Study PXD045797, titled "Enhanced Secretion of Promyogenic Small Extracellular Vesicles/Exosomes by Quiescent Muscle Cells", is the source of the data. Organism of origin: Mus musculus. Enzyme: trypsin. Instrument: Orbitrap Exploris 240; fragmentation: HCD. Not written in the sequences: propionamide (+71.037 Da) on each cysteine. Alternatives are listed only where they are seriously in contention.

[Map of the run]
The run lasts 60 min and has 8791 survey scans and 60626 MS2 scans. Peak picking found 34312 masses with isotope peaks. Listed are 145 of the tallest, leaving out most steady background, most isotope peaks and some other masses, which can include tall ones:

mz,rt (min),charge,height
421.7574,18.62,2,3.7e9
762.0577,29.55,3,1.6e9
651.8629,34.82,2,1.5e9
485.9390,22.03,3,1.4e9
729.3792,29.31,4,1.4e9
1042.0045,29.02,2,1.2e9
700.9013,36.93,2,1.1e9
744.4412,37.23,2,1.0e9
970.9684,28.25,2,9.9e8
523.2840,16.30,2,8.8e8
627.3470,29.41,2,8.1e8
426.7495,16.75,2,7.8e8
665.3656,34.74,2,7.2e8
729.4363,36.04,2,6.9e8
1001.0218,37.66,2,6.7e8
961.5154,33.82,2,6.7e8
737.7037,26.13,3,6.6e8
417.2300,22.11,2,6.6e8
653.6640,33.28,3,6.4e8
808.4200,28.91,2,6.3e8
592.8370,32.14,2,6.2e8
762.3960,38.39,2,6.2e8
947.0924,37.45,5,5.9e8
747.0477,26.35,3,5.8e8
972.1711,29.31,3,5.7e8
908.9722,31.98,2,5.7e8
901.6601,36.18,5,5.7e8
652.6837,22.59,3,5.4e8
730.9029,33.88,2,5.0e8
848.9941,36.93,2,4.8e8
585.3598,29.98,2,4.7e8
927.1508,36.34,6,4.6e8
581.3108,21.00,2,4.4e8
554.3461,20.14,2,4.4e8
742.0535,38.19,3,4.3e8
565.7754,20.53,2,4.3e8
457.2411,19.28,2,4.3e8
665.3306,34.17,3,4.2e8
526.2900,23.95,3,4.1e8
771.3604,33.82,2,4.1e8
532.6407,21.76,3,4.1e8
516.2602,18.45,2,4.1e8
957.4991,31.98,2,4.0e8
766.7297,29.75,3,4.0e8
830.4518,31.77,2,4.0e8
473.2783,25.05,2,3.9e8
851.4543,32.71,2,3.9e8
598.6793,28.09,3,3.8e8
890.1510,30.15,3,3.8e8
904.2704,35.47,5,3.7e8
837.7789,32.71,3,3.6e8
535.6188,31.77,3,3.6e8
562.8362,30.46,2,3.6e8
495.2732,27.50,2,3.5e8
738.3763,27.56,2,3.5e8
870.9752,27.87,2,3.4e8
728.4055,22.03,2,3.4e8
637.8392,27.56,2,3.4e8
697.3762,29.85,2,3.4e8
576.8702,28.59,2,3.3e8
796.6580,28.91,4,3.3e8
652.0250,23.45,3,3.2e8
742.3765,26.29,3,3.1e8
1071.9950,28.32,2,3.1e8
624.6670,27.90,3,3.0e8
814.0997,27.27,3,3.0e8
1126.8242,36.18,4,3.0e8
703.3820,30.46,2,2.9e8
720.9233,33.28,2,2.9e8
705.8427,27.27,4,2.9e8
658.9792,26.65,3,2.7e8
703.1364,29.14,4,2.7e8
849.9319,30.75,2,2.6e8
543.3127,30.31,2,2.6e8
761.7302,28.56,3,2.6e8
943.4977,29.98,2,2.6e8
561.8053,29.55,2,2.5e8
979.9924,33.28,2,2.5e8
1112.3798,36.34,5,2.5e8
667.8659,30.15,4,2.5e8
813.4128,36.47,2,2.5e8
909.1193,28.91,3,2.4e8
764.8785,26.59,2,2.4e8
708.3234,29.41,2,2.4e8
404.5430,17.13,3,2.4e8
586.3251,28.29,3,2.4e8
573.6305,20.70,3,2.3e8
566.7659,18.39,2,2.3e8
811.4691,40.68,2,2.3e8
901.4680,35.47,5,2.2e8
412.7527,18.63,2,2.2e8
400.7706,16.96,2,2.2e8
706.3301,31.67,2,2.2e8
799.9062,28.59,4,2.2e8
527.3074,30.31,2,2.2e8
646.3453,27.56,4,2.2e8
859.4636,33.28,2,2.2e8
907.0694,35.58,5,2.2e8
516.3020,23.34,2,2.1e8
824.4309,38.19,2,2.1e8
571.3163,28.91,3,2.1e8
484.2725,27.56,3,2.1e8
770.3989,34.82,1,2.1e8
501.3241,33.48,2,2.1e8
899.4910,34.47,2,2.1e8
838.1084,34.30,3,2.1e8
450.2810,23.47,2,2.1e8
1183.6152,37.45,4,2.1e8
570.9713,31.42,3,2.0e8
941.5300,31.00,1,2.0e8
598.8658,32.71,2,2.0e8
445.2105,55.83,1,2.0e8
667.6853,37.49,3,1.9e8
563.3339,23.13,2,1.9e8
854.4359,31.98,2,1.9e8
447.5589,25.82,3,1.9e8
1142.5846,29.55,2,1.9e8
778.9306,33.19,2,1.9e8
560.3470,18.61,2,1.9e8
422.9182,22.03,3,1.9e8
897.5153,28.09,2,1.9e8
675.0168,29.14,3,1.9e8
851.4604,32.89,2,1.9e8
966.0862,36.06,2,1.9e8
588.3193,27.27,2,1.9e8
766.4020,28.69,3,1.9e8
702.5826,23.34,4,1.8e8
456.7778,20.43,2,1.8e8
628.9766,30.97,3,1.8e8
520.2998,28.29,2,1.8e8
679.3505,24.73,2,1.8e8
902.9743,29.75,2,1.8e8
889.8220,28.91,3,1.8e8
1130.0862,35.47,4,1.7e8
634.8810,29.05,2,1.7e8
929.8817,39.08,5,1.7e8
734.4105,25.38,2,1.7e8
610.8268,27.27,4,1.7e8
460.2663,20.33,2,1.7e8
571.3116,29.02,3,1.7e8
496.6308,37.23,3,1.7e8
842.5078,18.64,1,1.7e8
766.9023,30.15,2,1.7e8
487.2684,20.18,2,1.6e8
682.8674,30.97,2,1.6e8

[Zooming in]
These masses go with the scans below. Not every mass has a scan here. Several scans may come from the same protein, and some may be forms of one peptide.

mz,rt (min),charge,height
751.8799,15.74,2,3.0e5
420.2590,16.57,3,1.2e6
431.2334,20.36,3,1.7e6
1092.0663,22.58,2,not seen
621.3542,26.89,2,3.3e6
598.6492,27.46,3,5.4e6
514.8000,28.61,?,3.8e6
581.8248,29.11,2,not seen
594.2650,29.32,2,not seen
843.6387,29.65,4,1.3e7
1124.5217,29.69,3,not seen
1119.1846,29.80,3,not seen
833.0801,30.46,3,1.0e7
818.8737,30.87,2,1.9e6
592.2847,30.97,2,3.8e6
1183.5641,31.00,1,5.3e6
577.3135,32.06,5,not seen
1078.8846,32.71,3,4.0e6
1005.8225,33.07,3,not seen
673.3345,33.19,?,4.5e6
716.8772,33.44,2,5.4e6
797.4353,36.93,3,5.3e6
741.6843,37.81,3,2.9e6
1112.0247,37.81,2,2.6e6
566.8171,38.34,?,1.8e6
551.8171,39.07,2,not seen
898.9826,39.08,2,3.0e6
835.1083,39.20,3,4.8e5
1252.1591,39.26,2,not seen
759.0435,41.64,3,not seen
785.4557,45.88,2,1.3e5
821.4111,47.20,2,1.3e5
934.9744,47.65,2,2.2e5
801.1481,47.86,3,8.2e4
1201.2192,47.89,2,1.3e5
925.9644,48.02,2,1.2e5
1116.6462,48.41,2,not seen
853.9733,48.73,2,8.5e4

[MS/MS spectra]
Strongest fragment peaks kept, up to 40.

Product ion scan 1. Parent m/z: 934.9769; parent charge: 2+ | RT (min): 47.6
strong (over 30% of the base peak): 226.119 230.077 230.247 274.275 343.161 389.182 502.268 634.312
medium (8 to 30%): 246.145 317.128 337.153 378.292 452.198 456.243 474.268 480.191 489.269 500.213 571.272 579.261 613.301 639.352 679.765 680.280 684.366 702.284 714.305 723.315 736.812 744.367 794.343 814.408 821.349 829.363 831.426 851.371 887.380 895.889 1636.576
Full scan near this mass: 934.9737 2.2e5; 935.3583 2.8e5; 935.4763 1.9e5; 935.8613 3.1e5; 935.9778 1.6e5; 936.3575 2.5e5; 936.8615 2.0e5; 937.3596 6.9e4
Peak assignments:
  230.077 b2
  343.161 b3
  389.182 internal YQP
  502.268 internal LYQP
  831.426 b7
  456.243 b4
  246.145 y2
  489.269 internal IDLF
  571.272 b5
Possible sequences:
#1 DNIIDLFLYQPQYLN | 99%
Source protein: Eukaryotic translation initiation factor 3 subunit E (Eif3e, P60229)

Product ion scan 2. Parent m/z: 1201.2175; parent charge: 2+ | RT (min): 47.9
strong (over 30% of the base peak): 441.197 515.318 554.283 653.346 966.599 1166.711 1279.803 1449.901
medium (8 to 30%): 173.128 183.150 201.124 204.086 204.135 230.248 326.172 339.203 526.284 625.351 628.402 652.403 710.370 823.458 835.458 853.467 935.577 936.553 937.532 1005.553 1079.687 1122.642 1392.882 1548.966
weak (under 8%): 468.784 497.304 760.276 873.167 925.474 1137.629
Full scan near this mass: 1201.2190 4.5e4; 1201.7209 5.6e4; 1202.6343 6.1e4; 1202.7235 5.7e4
Peak assignments:
  515.318 y5
  966.599 y9
  1449.901 y14
  1279.803 y12
  1166.711 y11
  653.346 internal PLDDLV
  441.197 internal PLDD
  554.283 internal PLDDL
  201.124 b2
  326.172 internal PLD
  1079.687 y10
  1548.966 y15
  628.402 y6
  853.467 b8
  204.135 y2
  339.203 internal PLQ
  835.458 b8-H2O
  173.128 a2
  1392.882 y13
  1122.642 b11
  625.351 b6
  497.304 y5-H2O
Possible sequences:
#1 SLVPLDDLVGIISLPLQIPTLGK | 99%
Source protein: Ryanodine receptor 1 (Ryr1, E9PZQ0)

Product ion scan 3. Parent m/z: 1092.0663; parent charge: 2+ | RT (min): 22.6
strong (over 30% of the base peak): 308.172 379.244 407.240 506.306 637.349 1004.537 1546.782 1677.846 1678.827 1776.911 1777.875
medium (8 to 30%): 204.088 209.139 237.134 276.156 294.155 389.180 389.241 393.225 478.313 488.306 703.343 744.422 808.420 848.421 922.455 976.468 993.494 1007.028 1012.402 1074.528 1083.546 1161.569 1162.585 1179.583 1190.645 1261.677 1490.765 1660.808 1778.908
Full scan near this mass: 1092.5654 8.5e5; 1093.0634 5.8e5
Peak assignments:
  308.172 b3
  407.240 b4
  506.306 b5
  1004.537 y8
  1546.782 y14
  1678.827 b16-NH3
  1776.911 y16
  637.349 b6
  1777.875 b17-NH3
  379.244 a4
  1677.846 y15
  1179.583 b12
  993.494 b10
  1190.645 y10
  922.455 b9
  389.241 y3
  478.313 a5
  488.306 y4
  1083.546 prec-NH3++
  1261.677 y11
  744.422 y6
  276.156 y2
  1007.028 y18++
  808.420 b8
  237.134 internal HV
  1162.585 b12-NH3
  209.139 internal HV-CO
  1660.808 y15-NH3
  1161.569 b12-H2O
  294.155 internal GHV
  1074.528 y9-NH3
  389.180 internal PYQ
  848.421 b16++
  393.225 internal GHVV
  976.468 b10-NH3
Possible sequences:
#1 LGHVVMGNNAVSPYQQVIEK | 99%
Source protein: Eukaryotic translation initiation factor 3 subunit E (Eif3e, P60229)

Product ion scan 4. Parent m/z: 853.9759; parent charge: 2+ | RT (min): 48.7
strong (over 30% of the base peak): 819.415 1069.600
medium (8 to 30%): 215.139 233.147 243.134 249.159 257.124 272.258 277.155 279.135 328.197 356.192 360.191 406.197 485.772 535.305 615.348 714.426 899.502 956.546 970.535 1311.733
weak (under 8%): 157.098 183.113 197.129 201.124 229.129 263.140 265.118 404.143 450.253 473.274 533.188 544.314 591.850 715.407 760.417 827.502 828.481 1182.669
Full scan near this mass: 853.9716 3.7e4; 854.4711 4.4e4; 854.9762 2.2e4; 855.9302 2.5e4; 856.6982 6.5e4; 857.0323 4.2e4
Peak assignments:
  1069.600 b12
  970.535 b11
  257.124 internal GAGA
  356.192 b5
  615.348 internal PVYLAA
  233.147 y2
  1311.733 b14
  328.197 a5
  899.502 b10
  215.139 y2-H2O
  406.197 internal LEY
  360.191 internal PVY
  1182.669 b13
  544.314 internal PVYLA
  473.274 internal PVYL
  157.098 b2
Possible sequences:
#1 VGAGAPVYLAAVLEYLT | 99%
Source protein: Histone H2A.J (H2aj, Q8R1M2) (or a close relative)

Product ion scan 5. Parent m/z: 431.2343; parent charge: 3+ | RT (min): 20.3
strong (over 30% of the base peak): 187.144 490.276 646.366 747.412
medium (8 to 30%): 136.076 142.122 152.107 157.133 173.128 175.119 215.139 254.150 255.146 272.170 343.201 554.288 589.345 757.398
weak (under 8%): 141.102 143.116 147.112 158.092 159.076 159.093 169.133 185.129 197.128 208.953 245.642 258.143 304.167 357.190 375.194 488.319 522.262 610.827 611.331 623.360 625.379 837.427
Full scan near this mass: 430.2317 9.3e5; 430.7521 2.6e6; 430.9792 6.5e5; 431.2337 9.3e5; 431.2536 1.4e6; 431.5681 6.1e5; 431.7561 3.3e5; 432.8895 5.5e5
Peak assignments:
  175.119 y1
  554.288 y9++
  157.133 a2
  837.427 y7
  611.331 y10++ isotope
  375.194 y3
  522.262 y4
  610.827 y10++
  185.129 b2
  357.190 y3-H2O
  304.167 y2
  158.092 y1-NH3
  623.360 b6
Possible sequences:
#1 ALNRPAFFAER | 99%
Source protein: Annexin A7 (Anxa7, Q07076)

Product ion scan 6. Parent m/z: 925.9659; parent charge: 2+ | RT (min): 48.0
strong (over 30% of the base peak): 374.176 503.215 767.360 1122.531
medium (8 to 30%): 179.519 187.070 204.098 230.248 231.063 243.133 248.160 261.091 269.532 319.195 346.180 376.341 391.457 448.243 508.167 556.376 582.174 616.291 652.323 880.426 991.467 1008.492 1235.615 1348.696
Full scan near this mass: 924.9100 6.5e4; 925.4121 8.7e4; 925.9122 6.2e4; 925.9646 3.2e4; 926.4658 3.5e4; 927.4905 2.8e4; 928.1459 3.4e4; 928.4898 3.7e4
Peak assignments:
  503.215 b4
  374.176 b3
  1122.531 y10
  767.360 y7
  616.291 b5
  1008.492 y9
  652.323 y6
  1235.615 y11
  346.180 a3
  880.426 y8
  261.091 b2
  243.133 internal LE
  1348.696 y12
  319.195 y3
  991.467 y9-NH3
  448.243 y4
  248.160 y2
Possible sequences:
#1 [+27.9949]-TMLELLNQLDGFEATK | 90%
Source protein: 26S proteasome regulatory subunit 8 (Psmc5, P62196)

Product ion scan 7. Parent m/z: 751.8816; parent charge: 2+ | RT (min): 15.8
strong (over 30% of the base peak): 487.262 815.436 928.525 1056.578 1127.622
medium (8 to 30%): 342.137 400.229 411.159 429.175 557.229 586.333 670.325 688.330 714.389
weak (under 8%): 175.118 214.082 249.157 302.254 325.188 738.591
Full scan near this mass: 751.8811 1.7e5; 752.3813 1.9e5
Peak assignments:
  815.436 y7
  487.262 y4
  928.525 y8
  1056.578 y9
  1127.622 y10
  400.229 y3
  586.333 y5
  714.389 y6
  557.229 b7-H2O
  429.175 b6-H2O
  688.330 b8
  175.118 y1
Possible sequences:
#1 GSGSSAQITQVSPQR | 99%
Source protein: Integrin beta-3 (Itgb3, O54890)

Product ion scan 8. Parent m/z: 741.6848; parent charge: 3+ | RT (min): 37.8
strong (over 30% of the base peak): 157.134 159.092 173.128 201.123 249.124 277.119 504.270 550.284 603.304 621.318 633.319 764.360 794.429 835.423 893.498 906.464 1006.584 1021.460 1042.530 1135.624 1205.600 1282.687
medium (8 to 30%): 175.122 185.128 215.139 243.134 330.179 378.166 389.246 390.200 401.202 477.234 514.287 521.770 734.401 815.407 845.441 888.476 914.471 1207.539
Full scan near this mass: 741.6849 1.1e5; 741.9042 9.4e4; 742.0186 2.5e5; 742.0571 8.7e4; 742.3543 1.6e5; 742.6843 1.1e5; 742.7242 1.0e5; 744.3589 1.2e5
Peak assignments:
  1021.460 y9
  764.360 y6
  159.092 imm(W)
  633.319 y5
  157.134 a2
  185.128 b2
  401.202 b4
  1207.539 y10
  389.246 y3
  514.287 b5
Possible sequences:
#1 LASEILM[+15.9949]QNWDAAMEDLTR | 99%
Source protein: Eukaryotic translation initiation factor 3 subunit E (Eif3e, P60229)
Further peaks fit a co-eluting peptide: TTSFQHLVQYLATIAGTSGTK, charge 3, m/z 742.06; its peaks: y6 550.284, y7 621.318, y8 734.401, b7 815.407, b8 914.471, b9 1042.530, b10 1205.600

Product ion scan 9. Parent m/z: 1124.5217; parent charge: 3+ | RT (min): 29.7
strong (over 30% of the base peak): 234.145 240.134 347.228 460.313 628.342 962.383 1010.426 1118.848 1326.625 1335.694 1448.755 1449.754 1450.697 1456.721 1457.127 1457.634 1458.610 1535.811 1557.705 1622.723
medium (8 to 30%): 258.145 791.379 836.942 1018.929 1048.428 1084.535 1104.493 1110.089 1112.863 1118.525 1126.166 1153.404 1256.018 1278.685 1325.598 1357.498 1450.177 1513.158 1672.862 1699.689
Peak assignments: nothing assigned
Possible sequences: unidentified

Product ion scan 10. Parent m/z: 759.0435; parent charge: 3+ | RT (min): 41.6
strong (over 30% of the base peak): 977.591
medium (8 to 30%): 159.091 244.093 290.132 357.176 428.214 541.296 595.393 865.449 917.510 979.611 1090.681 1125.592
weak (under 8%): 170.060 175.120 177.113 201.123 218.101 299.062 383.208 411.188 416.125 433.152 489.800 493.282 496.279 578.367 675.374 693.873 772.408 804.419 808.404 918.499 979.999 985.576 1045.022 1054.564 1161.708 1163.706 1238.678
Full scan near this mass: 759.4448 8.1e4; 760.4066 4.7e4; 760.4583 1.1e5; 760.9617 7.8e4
Peak assignments:
  159.091 imm(W)
  1125.592 y11
  865.449 y16++
  917.510 y9
  290.132 a2
  1054.564 y10
  804.419 y8
  175.120 y1
  1045.022 y19++
  433.152 b3
  675.374 y7
  1238.678 y12
Possible sequences:
#1 WMDISQEFIAHLEAVVSSGR | 99%
Source protein: Ryanodine receptor 1 (Ryr1, E9PZQ0)
Further peaks fit a co-eluting peptide: DQLALPWVPPLLR, charge 2, m/z 759.45; its peaks: b2 244.093, b3 357.176, b4 428.214, b5 541.296, y5 595.393, y8 977.591, y9 1090.681, y10 1161.708

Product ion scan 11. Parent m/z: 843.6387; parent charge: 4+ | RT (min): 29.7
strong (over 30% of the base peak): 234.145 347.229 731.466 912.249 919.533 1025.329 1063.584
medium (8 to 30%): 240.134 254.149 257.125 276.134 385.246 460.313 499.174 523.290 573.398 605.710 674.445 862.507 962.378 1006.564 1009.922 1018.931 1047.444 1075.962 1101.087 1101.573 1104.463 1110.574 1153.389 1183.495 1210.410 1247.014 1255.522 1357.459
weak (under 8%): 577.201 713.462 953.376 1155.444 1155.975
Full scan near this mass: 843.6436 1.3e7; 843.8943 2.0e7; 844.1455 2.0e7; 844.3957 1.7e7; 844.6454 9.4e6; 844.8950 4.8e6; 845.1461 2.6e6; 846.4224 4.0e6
Peak assignments:
  731.466 y7
  234.145 y2
  919.533 y9
  347.229 y3
  1063.584 y11
  862.507 y8
  460.313 y4
  1006.564 y10
  1018.931 b17++
  674.445 y6
  1104.463 b20++
  1255.522 b24++
  385.246 internal GTLL
  573.398 y5
  1047.444 b18++
  1075.962 b19++
  1009.922 b17-H2O++
  523.290 y11-H2O++
  1247.014 b24-NH3++
  1183.495 b22++
  276.134 internal FQ
  713.462 y7-H2O
  953.376 b16-H2O++
Possible sequences:
#1 ESESCDCLQGFQLTH[+15.9949]SLGGGTGSGMGTLLISK | 30%
#2 something unlisted | 70%
Source protein: Tubulin beta-2B chain (Tubb2b, Q9CWF2) (or a close relative), if the peptide is right

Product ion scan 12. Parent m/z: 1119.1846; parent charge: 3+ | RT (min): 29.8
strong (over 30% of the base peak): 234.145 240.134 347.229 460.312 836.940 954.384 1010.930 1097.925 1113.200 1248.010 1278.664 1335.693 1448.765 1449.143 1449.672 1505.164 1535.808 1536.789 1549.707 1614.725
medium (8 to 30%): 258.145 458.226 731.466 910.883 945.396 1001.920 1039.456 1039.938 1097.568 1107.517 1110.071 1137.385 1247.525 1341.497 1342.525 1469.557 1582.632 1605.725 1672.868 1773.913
Peak assignments:
  234.145 y2
  1335.693 y15
  240.134 internal SLG-H2O
  1535.808 y17
  347.229 y3
  460.312 y4
  1113.200 prec-H2O+++
  954.384 b16++
  1448.765 y16
  1010.930 b17++
  836.940 y18++
  1278.664 y14
  1505.164 b29++
  1341.497 b11
  1247.525 b24++
  910.883 b15++
  1110.071 y23++
  1039.456 b18++
  258.145 internal SLG
  731.466 y7
  945.396 b16-H2O++
  1672.868 y18
  1582.632 b13
  1001.920 b17-H2O++
  1773.913 y19
  1469.557 b12
Possible sequences:
#1 ESESCDCLQGFQLTHSLGGGTGSGMGTLLISK | 90%
Source protein: Tubulin beta-2B chain (Tubb2b, Q9CWF2) (or a close relative)

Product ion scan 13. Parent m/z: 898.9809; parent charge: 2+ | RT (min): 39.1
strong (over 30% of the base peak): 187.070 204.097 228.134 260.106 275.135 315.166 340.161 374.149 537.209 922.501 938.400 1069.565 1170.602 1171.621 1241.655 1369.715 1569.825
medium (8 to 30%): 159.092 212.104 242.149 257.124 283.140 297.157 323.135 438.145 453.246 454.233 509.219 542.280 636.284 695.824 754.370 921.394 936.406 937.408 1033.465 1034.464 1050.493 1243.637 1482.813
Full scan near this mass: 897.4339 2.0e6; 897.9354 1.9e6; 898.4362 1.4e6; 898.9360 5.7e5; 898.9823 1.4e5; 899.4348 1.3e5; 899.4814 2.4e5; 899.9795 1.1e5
Peak assignments:
  1241.655 y11
  1170.602 y10
  1369.715 y12
  922.501 y8
  228.134 b2
  1069.565 y9
  315.166 b3
  1569.825 y14
  297.157 b3-H2O
  242.149 internal LQ
  453.246 y8-NH3++
  1482.813 y13
Possible sequences:
#1 VQSLQATFGTFESLLR | 90%
Source protein: Cytoskeleton-associated protein 4 (Ckap4, Q8BMK4)

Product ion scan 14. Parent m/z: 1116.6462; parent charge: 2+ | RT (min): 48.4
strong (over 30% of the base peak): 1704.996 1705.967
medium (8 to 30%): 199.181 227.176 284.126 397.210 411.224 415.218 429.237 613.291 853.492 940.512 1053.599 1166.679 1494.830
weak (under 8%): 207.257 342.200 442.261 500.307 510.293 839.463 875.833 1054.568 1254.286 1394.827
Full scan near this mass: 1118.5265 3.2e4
Peak assignments:
  1704.996 y15
  1166.679 y10
  411.224 b4-H2O
  227.176 b2
  199.181 a2
  1053.599 y9
  940.512 y8
  429.237 b4
  415.218 internal IDSV
  613.291 y5
  342.200 b3
  510.293 b5-H2O
  839.463 y7
Possible sequences:
#1 LIDSVPLTNLLLTLLSTSYR | 99%
Source protein: E3 ubiquitin-protein ligase UBR4 (Ubr4, A2AN08)

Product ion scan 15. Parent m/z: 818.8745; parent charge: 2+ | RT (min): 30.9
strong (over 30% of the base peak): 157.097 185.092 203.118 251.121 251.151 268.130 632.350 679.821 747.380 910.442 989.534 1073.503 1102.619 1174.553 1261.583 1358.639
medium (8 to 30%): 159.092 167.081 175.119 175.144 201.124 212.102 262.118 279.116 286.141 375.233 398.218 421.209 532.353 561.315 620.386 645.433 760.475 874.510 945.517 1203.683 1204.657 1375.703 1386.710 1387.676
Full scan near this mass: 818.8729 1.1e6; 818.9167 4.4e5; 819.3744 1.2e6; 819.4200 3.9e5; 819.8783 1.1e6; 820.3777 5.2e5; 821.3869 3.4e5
Peak assignments:
  1358.639 y11
  910.442 y7
  251.121 a2
  1261.583 y10
  1174.553 y9
  1073.503 y8
  632.350 y5
  747.380 y6
  679.821 y11++
  185.092 internal PS
  268.130 internal PST-H2O
  157.097 internal PS-CO
  175.119 y1
  167.081 internal PS-H2O
  286.141 internal PST
  561.315 y4
  375.233 y3
  159.092 imm(W)
  279.116 b2
  201.124 internal SL
Possible sequences:
#1 FMPSTYYDAWSLR | 99%
Source protein: Annexin A7 (Anxa7, Q07076)

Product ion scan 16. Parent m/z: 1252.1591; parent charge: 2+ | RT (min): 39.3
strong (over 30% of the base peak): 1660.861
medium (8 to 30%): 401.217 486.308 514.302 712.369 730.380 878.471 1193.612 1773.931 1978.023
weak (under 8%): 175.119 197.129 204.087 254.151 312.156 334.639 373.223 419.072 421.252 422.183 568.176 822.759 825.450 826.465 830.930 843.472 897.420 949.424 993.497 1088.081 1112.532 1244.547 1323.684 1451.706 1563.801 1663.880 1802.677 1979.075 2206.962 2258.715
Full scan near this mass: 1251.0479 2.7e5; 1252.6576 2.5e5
Peak assignments:
  1660.861 y14
  401.217 internal PVGF
  514.302 internal PVGFI
  730.380 b7
  712.369 b7-H2O
  878.471 y7
  1978.023 y17
  1773.931 y15
  1193.612 y10
  254.151 internal PVG
  825.450 b8-H2O
  312.156 b3-H2O
  993.497 y8
  421.252 y3
  830.930 y14++
  1563.801 y13
  197.129 internal PV
  175.119 y1
Possible sequences:
#1 DTLPVGFIPIQETVDTQEVVFR | 90%
Source protein: Multivesicular body subunit 12B (Mvb12b, Q6KAU4)

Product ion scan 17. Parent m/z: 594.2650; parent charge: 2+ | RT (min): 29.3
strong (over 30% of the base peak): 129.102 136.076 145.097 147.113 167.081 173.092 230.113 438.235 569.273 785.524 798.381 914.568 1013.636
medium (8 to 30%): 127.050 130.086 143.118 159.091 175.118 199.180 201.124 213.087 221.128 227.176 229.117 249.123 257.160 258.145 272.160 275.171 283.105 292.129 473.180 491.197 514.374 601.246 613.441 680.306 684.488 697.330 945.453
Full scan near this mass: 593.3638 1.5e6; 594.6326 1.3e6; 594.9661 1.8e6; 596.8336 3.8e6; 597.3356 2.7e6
Peak assignments:
  136.076 imm(Y)
  147.113 y1
  569.273 y4
  798.381 y6
  129.102 y1-H2O
  438.235 y3
  680.306 y5-NH3
  258.145 y2-NH3
  130.086 y1-NH3
  491.197 b4
  473.180 b4-H2O
  275.171 y2
  697.330 y5
  257.160 y2-H2O
  601.246 b5-H2O
  945.453 y7
Possible sequences:
#1 [-17.0265]-QMFTQMYQK | 99%
Source protein: Annexin A7 (Anxa7, Q07076)
Further peaks fit a co-eluting peptide: TAVETAVLLLR, charge 2, m/z 593.36; its peaks: b2 173.092, y1 175.118, b3 272.160, y4 514.374, y5 613.441, y7 785.524, y8 914.568, y9 1013.636

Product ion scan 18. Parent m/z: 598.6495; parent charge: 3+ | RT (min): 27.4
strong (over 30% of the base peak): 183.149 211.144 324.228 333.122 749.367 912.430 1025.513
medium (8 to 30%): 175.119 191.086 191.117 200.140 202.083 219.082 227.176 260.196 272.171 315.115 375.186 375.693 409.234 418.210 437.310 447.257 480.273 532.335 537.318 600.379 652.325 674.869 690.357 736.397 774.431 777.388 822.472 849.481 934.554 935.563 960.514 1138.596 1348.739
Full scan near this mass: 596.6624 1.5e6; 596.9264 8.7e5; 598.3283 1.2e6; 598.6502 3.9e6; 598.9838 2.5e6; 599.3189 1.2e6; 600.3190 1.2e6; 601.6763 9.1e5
Peak assignments:
  749.367 y6
  211.144 internal IP
  912.430 y7
  333.122 b3
  324.228 internal IPL
  1025.513 y8
  183.149 internal IP-CO
  409.234 y3
  1138.596 y9
  674.869 y11++
  315.115 b3-H2O
  437.310 internal IPLL
  375.186 y6++
  272.171 y2
  202.083 internal SN
  219.082 b2
  175.119 y1
  1348.739 y11
  227.176 internal LL
  191.086 a2
  652.325 y5
  600.379 internal PLLLY
Possible sequences:
#1 MSNIPLLLYPQDHPR | 99%
Source protein: Prosaposin (Psap, Q61207)

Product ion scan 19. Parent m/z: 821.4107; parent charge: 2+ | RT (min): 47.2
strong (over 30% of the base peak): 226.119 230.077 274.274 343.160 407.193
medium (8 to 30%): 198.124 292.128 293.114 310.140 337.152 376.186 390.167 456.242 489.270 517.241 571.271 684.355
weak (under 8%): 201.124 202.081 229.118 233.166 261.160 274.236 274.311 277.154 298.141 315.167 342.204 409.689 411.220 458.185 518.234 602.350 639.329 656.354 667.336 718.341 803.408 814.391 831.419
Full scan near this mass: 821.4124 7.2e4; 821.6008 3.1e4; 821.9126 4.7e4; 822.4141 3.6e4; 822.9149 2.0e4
Compared with scan 1, this peptide measures about 227.13 Da lighter. The peaks in common include that scan's b2, b3, b4, b5 and b7.
Peak assignments:
  407.193 y3
  230.077 b2
  226.119 internal QP
  343.160 b3
  292.128 y2-H2O
  390.167 y3-NH3
  376.186 internal DLF
  310.140 y2
  571.271 b5
  198.124 internal QP-CO
  489.270 internal IDLF
  684.355 b6
  293.114 y2-NH3
  517.241 y4-H2O
  456.242 b4
  831.419 b7
  315.167 a3
  261.160 internal LF
  229.118 internal ID
  233.166 internal LF-CO
  342.204 internal IID
  202.081 a2
  814.391 b7-NH3
  667.336 b6-NH3
  201.124 internal ID-CO
  277.154 internal LY
Possible sequences:
#1 DNIIDLFLYQPQY | 99%
Source protein: Eukaryotic translation initiation factor 3 subunit E (Eif3e, P60229)

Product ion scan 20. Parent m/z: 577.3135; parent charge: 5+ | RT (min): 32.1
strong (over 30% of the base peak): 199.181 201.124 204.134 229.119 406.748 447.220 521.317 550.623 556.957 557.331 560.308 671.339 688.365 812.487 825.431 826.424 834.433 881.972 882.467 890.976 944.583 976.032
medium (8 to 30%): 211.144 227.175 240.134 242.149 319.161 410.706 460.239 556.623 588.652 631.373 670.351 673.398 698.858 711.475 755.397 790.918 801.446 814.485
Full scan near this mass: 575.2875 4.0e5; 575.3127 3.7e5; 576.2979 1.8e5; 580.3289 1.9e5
Peak assignments:
  447.220 y5
  825.431 b16-H2O++
  201.124 internal SI
  560.308 y6
  834.433 b16++
  976.032 b19++
  204.134 y2
  882.467 b17-NH3++
  671.339 y7-NH3
  881.972 b17-H2O++
  556.957 b16+++ isotope
  199.181 internal IL-CO
  890.976 b17++
  688.365 y7
  790.918 b15++
  242.149 internal LQ
  319.161 y3
  670.351 b12++
  227.175 internal IL
  556.623 b16+++
  755.397 b14++
  801.446 y8
  460.239 b8++
  410.706 b7++
  698.858 b13++
Possible sequences:
#1 SRPHENVVVSPHGIASILGMLQLGADGK | 99%
Source protein: Glia-derived nexin (Serpine2, Q07235)

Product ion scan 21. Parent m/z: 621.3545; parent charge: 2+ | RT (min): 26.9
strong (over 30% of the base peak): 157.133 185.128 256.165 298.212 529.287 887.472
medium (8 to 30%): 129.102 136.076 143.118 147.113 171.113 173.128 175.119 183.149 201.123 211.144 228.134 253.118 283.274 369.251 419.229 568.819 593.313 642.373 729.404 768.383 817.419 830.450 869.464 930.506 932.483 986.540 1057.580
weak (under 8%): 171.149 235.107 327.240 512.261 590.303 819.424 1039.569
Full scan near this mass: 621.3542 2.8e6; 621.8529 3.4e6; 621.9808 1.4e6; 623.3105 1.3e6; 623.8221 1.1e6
Peak assignments:
  887.472 y8
  185.128 b2
  256.165 b3
  157.133 a2
  529.287 y4
  830.450 y7
  986.540 y9
  143.118 internal AV-CO
  729.404 y6
  175.119 y1
  1057.580 y10
  869.464 y8-H2O
  201.123 internal SI
  173.128 internal SI-CO
  183.149 internal IP-CO
  642.373 y5
  211.144 internal IP
  171.113 internal AV
  228.134 internal AVG
  1039.569 y10-H2O
  512.261 y4-NH3
Possible sequences:
#1 ALAVGTSIPAWR | 99%
Source protein: Protein FAM171A2 (Fam171a2, A2A699)

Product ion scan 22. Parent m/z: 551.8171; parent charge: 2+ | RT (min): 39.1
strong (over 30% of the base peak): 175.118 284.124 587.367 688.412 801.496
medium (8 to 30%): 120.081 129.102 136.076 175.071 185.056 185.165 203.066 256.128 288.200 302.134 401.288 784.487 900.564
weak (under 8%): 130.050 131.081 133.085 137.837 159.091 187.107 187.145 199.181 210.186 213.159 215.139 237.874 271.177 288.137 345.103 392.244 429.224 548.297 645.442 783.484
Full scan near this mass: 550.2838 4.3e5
Peak assignments:
  801.496 y6
  688.412 y5
  284.124 b3-H2O
  587.367 y4
  175.118 y1
  203.066 b2
  175.071 a2
  302.134 b3
  900.564 y7
  401.288 y3
  185.165 internal VL-CO
  288.200 y2
  185.056 b2-H2O
  392.244 y6-H2O++
  783.484 y6-H2O
  215.139 internal LT
  159.091 imm(W)
  187.107 internal SV
  213.159 internal VL
  271.177 y2-NH3
  187.145 internal LT-CO
Possible sequences:
#1 DSVLTWLLR | 99%
Source protein: Kinesin-like protein KIF1A (Kif1a, P33173) (or a close relative)

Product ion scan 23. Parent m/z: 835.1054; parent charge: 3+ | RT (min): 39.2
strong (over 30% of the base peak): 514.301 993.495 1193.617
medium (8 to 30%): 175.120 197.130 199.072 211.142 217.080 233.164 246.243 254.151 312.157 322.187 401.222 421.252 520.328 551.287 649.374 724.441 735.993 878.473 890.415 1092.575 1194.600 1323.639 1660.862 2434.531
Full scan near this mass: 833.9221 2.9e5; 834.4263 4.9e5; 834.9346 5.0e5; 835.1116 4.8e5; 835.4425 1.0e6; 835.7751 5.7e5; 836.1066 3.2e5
The same neutral mass as scan 16, at another charge and at about the same time. Recurring here: scan 16's y1, y3, y7, y8, y10 and y14.
Peak assignments:
  993.495 y8
  514.301 internal PVGFI
  1193.617 y10
  401.222 internal PVGF
  1660.862 y14
  878.473 y7
  649.374 y5
  1092.575 y9
  312.157 b3-H2O
  217.080 b2
  322.187 y2
  197.130 internal PV
  421.252 y3
  175.120 y1
  199.072 b2-H2O
  520.328 y4
  211.142 internal LP
  254.151 internal PVG
Possible sequences:
#1 DTLPVGFIPIQETVDTQEVVFR | 99%
Source protein: Multivesicular body subunit 12B (Mvb12b, Q6KAU4)

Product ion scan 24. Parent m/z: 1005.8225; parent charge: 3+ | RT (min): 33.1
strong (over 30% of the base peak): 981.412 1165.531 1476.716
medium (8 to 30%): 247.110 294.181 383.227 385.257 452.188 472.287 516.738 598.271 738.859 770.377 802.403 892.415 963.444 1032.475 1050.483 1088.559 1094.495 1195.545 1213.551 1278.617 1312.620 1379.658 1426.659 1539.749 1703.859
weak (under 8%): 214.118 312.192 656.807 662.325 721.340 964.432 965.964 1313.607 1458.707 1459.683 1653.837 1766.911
Peak assignments: nothing assigned
Possible sequences: no peptide assigned

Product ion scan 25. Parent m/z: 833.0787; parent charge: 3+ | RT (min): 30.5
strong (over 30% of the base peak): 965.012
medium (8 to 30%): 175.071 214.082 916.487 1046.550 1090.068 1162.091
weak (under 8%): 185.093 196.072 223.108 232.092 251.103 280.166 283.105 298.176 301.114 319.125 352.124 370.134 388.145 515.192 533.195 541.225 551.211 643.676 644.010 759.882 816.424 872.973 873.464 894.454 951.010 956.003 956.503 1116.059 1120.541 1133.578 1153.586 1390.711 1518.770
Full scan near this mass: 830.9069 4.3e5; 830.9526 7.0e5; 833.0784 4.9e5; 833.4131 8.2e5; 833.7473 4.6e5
Peak assignments: nothing assigned
Possible sequences: no confident match

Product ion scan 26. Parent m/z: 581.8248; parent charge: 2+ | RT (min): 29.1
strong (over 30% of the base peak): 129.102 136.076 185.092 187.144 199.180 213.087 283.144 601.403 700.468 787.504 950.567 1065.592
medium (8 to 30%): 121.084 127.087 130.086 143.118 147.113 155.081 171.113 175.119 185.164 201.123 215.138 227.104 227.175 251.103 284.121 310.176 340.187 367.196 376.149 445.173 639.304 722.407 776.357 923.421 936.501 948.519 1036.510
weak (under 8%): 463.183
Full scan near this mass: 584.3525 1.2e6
Peak assignments:
  136.076 imm(Y)
  213.087 b2
  950.567 y8
  1065.592 y9
  787.504 y7
  601.403 y5
  185.092 a2
  199.180 internal LL-CO
  700.468 y6
  175.119 y1
  376.149 b3
  227.175 internal LL
  445.173 b4-H2O
  201.123 internal SL
  251.103 internal YS
  463.183 b4
Possible sequences:
#1 PDYSVSLLLR | 99%

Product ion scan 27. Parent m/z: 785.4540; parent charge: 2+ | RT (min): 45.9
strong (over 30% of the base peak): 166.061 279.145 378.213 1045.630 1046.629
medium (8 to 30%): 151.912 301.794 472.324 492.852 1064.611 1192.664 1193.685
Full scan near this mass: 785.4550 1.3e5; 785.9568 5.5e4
Peak assignments:
  279.145 b2
  166.061 b1
  378.213 b3
  1046.629 y9 isotope
  1045.630 y9
Possible sequences:
#1 [+27.9949]-HLVFPLLEFLSVK | 40%
#2 something unlisted | 60%
Source protein: Eukaryotic translation initiation factor 3 subunit E (Eif3e, P60229), if the peptide is right

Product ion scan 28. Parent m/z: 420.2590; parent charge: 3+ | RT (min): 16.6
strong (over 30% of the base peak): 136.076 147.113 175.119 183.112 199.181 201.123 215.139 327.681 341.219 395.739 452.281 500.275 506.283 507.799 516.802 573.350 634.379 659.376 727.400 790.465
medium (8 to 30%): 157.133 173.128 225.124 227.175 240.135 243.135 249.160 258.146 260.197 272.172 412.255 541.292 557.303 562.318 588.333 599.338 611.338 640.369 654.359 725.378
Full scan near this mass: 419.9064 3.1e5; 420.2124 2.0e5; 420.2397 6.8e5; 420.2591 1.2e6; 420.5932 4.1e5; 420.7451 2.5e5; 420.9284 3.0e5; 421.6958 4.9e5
Peak assignments:
  199.181 a2
  506.283 y4
  175.119 y1
  516.802 y9++
  452.281 y8++
  215.139 internal LE-CO
  634.379 y5
  507.799 y9-H2O++
  395.739 y7++
  790.465 y7
  227.175 b2
  272.172 y2
  243.135 internal LE
  225.124 internal LE-H2O
Possible sequences:
#1 LLELGVKPHPR | 99%
Source protein: Protein FAM171A2 (Fam171a2, A2A699)

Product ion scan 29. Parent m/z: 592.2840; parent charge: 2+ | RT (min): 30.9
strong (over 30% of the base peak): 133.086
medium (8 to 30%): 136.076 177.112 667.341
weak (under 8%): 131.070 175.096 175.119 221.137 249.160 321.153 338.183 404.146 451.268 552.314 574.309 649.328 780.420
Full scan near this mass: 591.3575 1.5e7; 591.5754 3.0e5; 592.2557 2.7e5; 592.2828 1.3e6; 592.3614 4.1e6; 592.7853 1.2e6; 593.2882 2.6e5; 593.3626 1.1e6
Peak assignments:
  136.076 imm(Y)
  667.341 y5
  552.314 y4
  780.420 y6
  175.119 y1
  338.183 y2
  451.268 y3
  649.328 y5-H2O
  404.146 b3
  321.153 y2-NH3
Possible sequences:
#1 [-17.0265]-QEYLDTLYR | 99%
Source protein: Eukaryotic translation initiation factor 3 subunit E (Eif3e, P60229)

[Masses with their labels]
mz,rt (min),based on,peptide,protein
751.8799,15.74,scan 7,GSGSSAQITQVSPQR,Itgb3
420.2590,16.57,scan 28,LLELGVKPHPR,Fam171a2
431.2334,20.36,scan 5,ALNRPAFFAER,Anxa7
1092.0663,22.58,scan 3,LGHVVMGNNAVSPYQQVIEK,Eif3e
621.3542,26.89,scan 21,ALAVGTSIPAWR,Fam171a2
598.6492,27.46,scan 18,MSNIPLLLYPQDHPR,Psap
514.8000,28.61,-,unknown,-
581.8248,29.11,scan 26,PDYSVSLLLR,-
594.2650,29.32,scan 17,[-17.0265]-QMFTQMYQK,Anxa7
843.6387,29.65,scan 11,ESESCDCLQGFQLTH[+15.9949]SLGGGTGSGMGTLLISK (only a guess),"Tubb2b (or a close relative), if the peptide is right"
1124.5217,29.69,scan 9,unknown,-
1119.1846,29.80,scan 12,ESESCDCLQGFQLTHSLGGGTGSGMGTLLISK,Tubb2b (or a close relative)
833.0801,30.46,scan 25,unknown,-
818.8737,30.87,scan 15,FMPSTYYDAWSLR,Anxa7
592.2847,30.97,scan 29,[-17.0265]-QEYLDTLYR,Eif3e
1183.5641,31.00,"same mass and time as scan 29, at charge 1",[-17.0265]-QEYLDTLYR,Eif3e
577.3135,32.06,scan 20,SRPHENVVVSPHGIASILGMLQLGADGK,Serpine2
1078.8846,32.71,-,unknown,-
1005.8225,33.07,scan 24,unknown,-
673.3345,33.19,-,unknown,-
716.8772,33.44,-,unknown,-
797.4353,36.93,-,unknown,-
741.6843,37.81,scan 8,LASEILM[+15.9949]QNWDAAMEDLTR,Eif3e
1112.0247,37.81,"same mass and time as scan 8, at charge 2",LASEILM[+15.9949]QNWDAAMEDLTR,Eif3e
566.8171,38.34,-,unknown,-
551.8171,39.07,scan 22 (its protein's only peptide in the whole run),DSVLTWLLR,Kif1a (or a close relative) (rests on one peptide)
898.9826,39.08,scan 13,VQSLQATFGTFESLLR,Ckap4
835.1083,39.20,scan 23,DTLPVGFIPIQETVDTQEVVFR,Mvb12b
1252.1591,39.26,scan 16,DTLPVGFIPIQETVDTQEVVFR,Mvb12b
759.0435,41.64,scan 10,WMDISQEFIAHLEAVVSSGR,Ryr1
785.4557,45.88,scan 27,[+27.9949]-HLVFPLLEFLSVK (only a guess),"Eif3e, if the peptide is right"
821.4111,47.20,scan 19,DNIIDLFLYQPQY,Eif3e
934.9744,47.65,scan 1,DNIIDLFLYQPQYLN,Eif3e
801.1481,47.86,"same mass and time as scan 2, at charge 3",SLVPLDDLVGIISLPLQIPTLGK,Ryr1
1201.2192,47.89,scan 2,SLVPLDDLVGIISLPLQIPTLGK,Ryr1
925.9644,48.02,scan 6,[+27.9949]-TMLELLNQLDGFEATK,Psmc5
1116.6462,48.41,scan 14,LIDSVPLTNLLLTLLSTSYR,Ubr4
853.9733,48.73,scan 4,VGAGAPVYLAAVLEYLT,H2aj (or a close relative)

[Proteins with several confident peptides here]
- Scans 1, 3, 8, 19 and 29: 5 peptides of Eukaryotic translation initiation factor 3 subunit E (Eif3e, P60229). These scans cover residues 125-133, 173-191, 230-244 and 388-407 of its 445 residues. Scan 27 may belong here too.
- Scans 2 and 10: 2 peptides of Ryanodine receptor 1 (Ryr1, E9PZQ0). These scans cover residues 2460-2482 and 2967-2986 of its 5035 residues.
- Scans 5, 15 and 17: 3 peptides of Annexin A7 (Anxa7, Q07076). These scans cover residues 230-242, 389-399 and 431-439 of its 463 residues.
- Scans 21 and 28: 2 peptides of Protein FAM171A2 (Fam171a2, A2A699). These scans cover residues 243-254 and 639-649 of its 822 residues.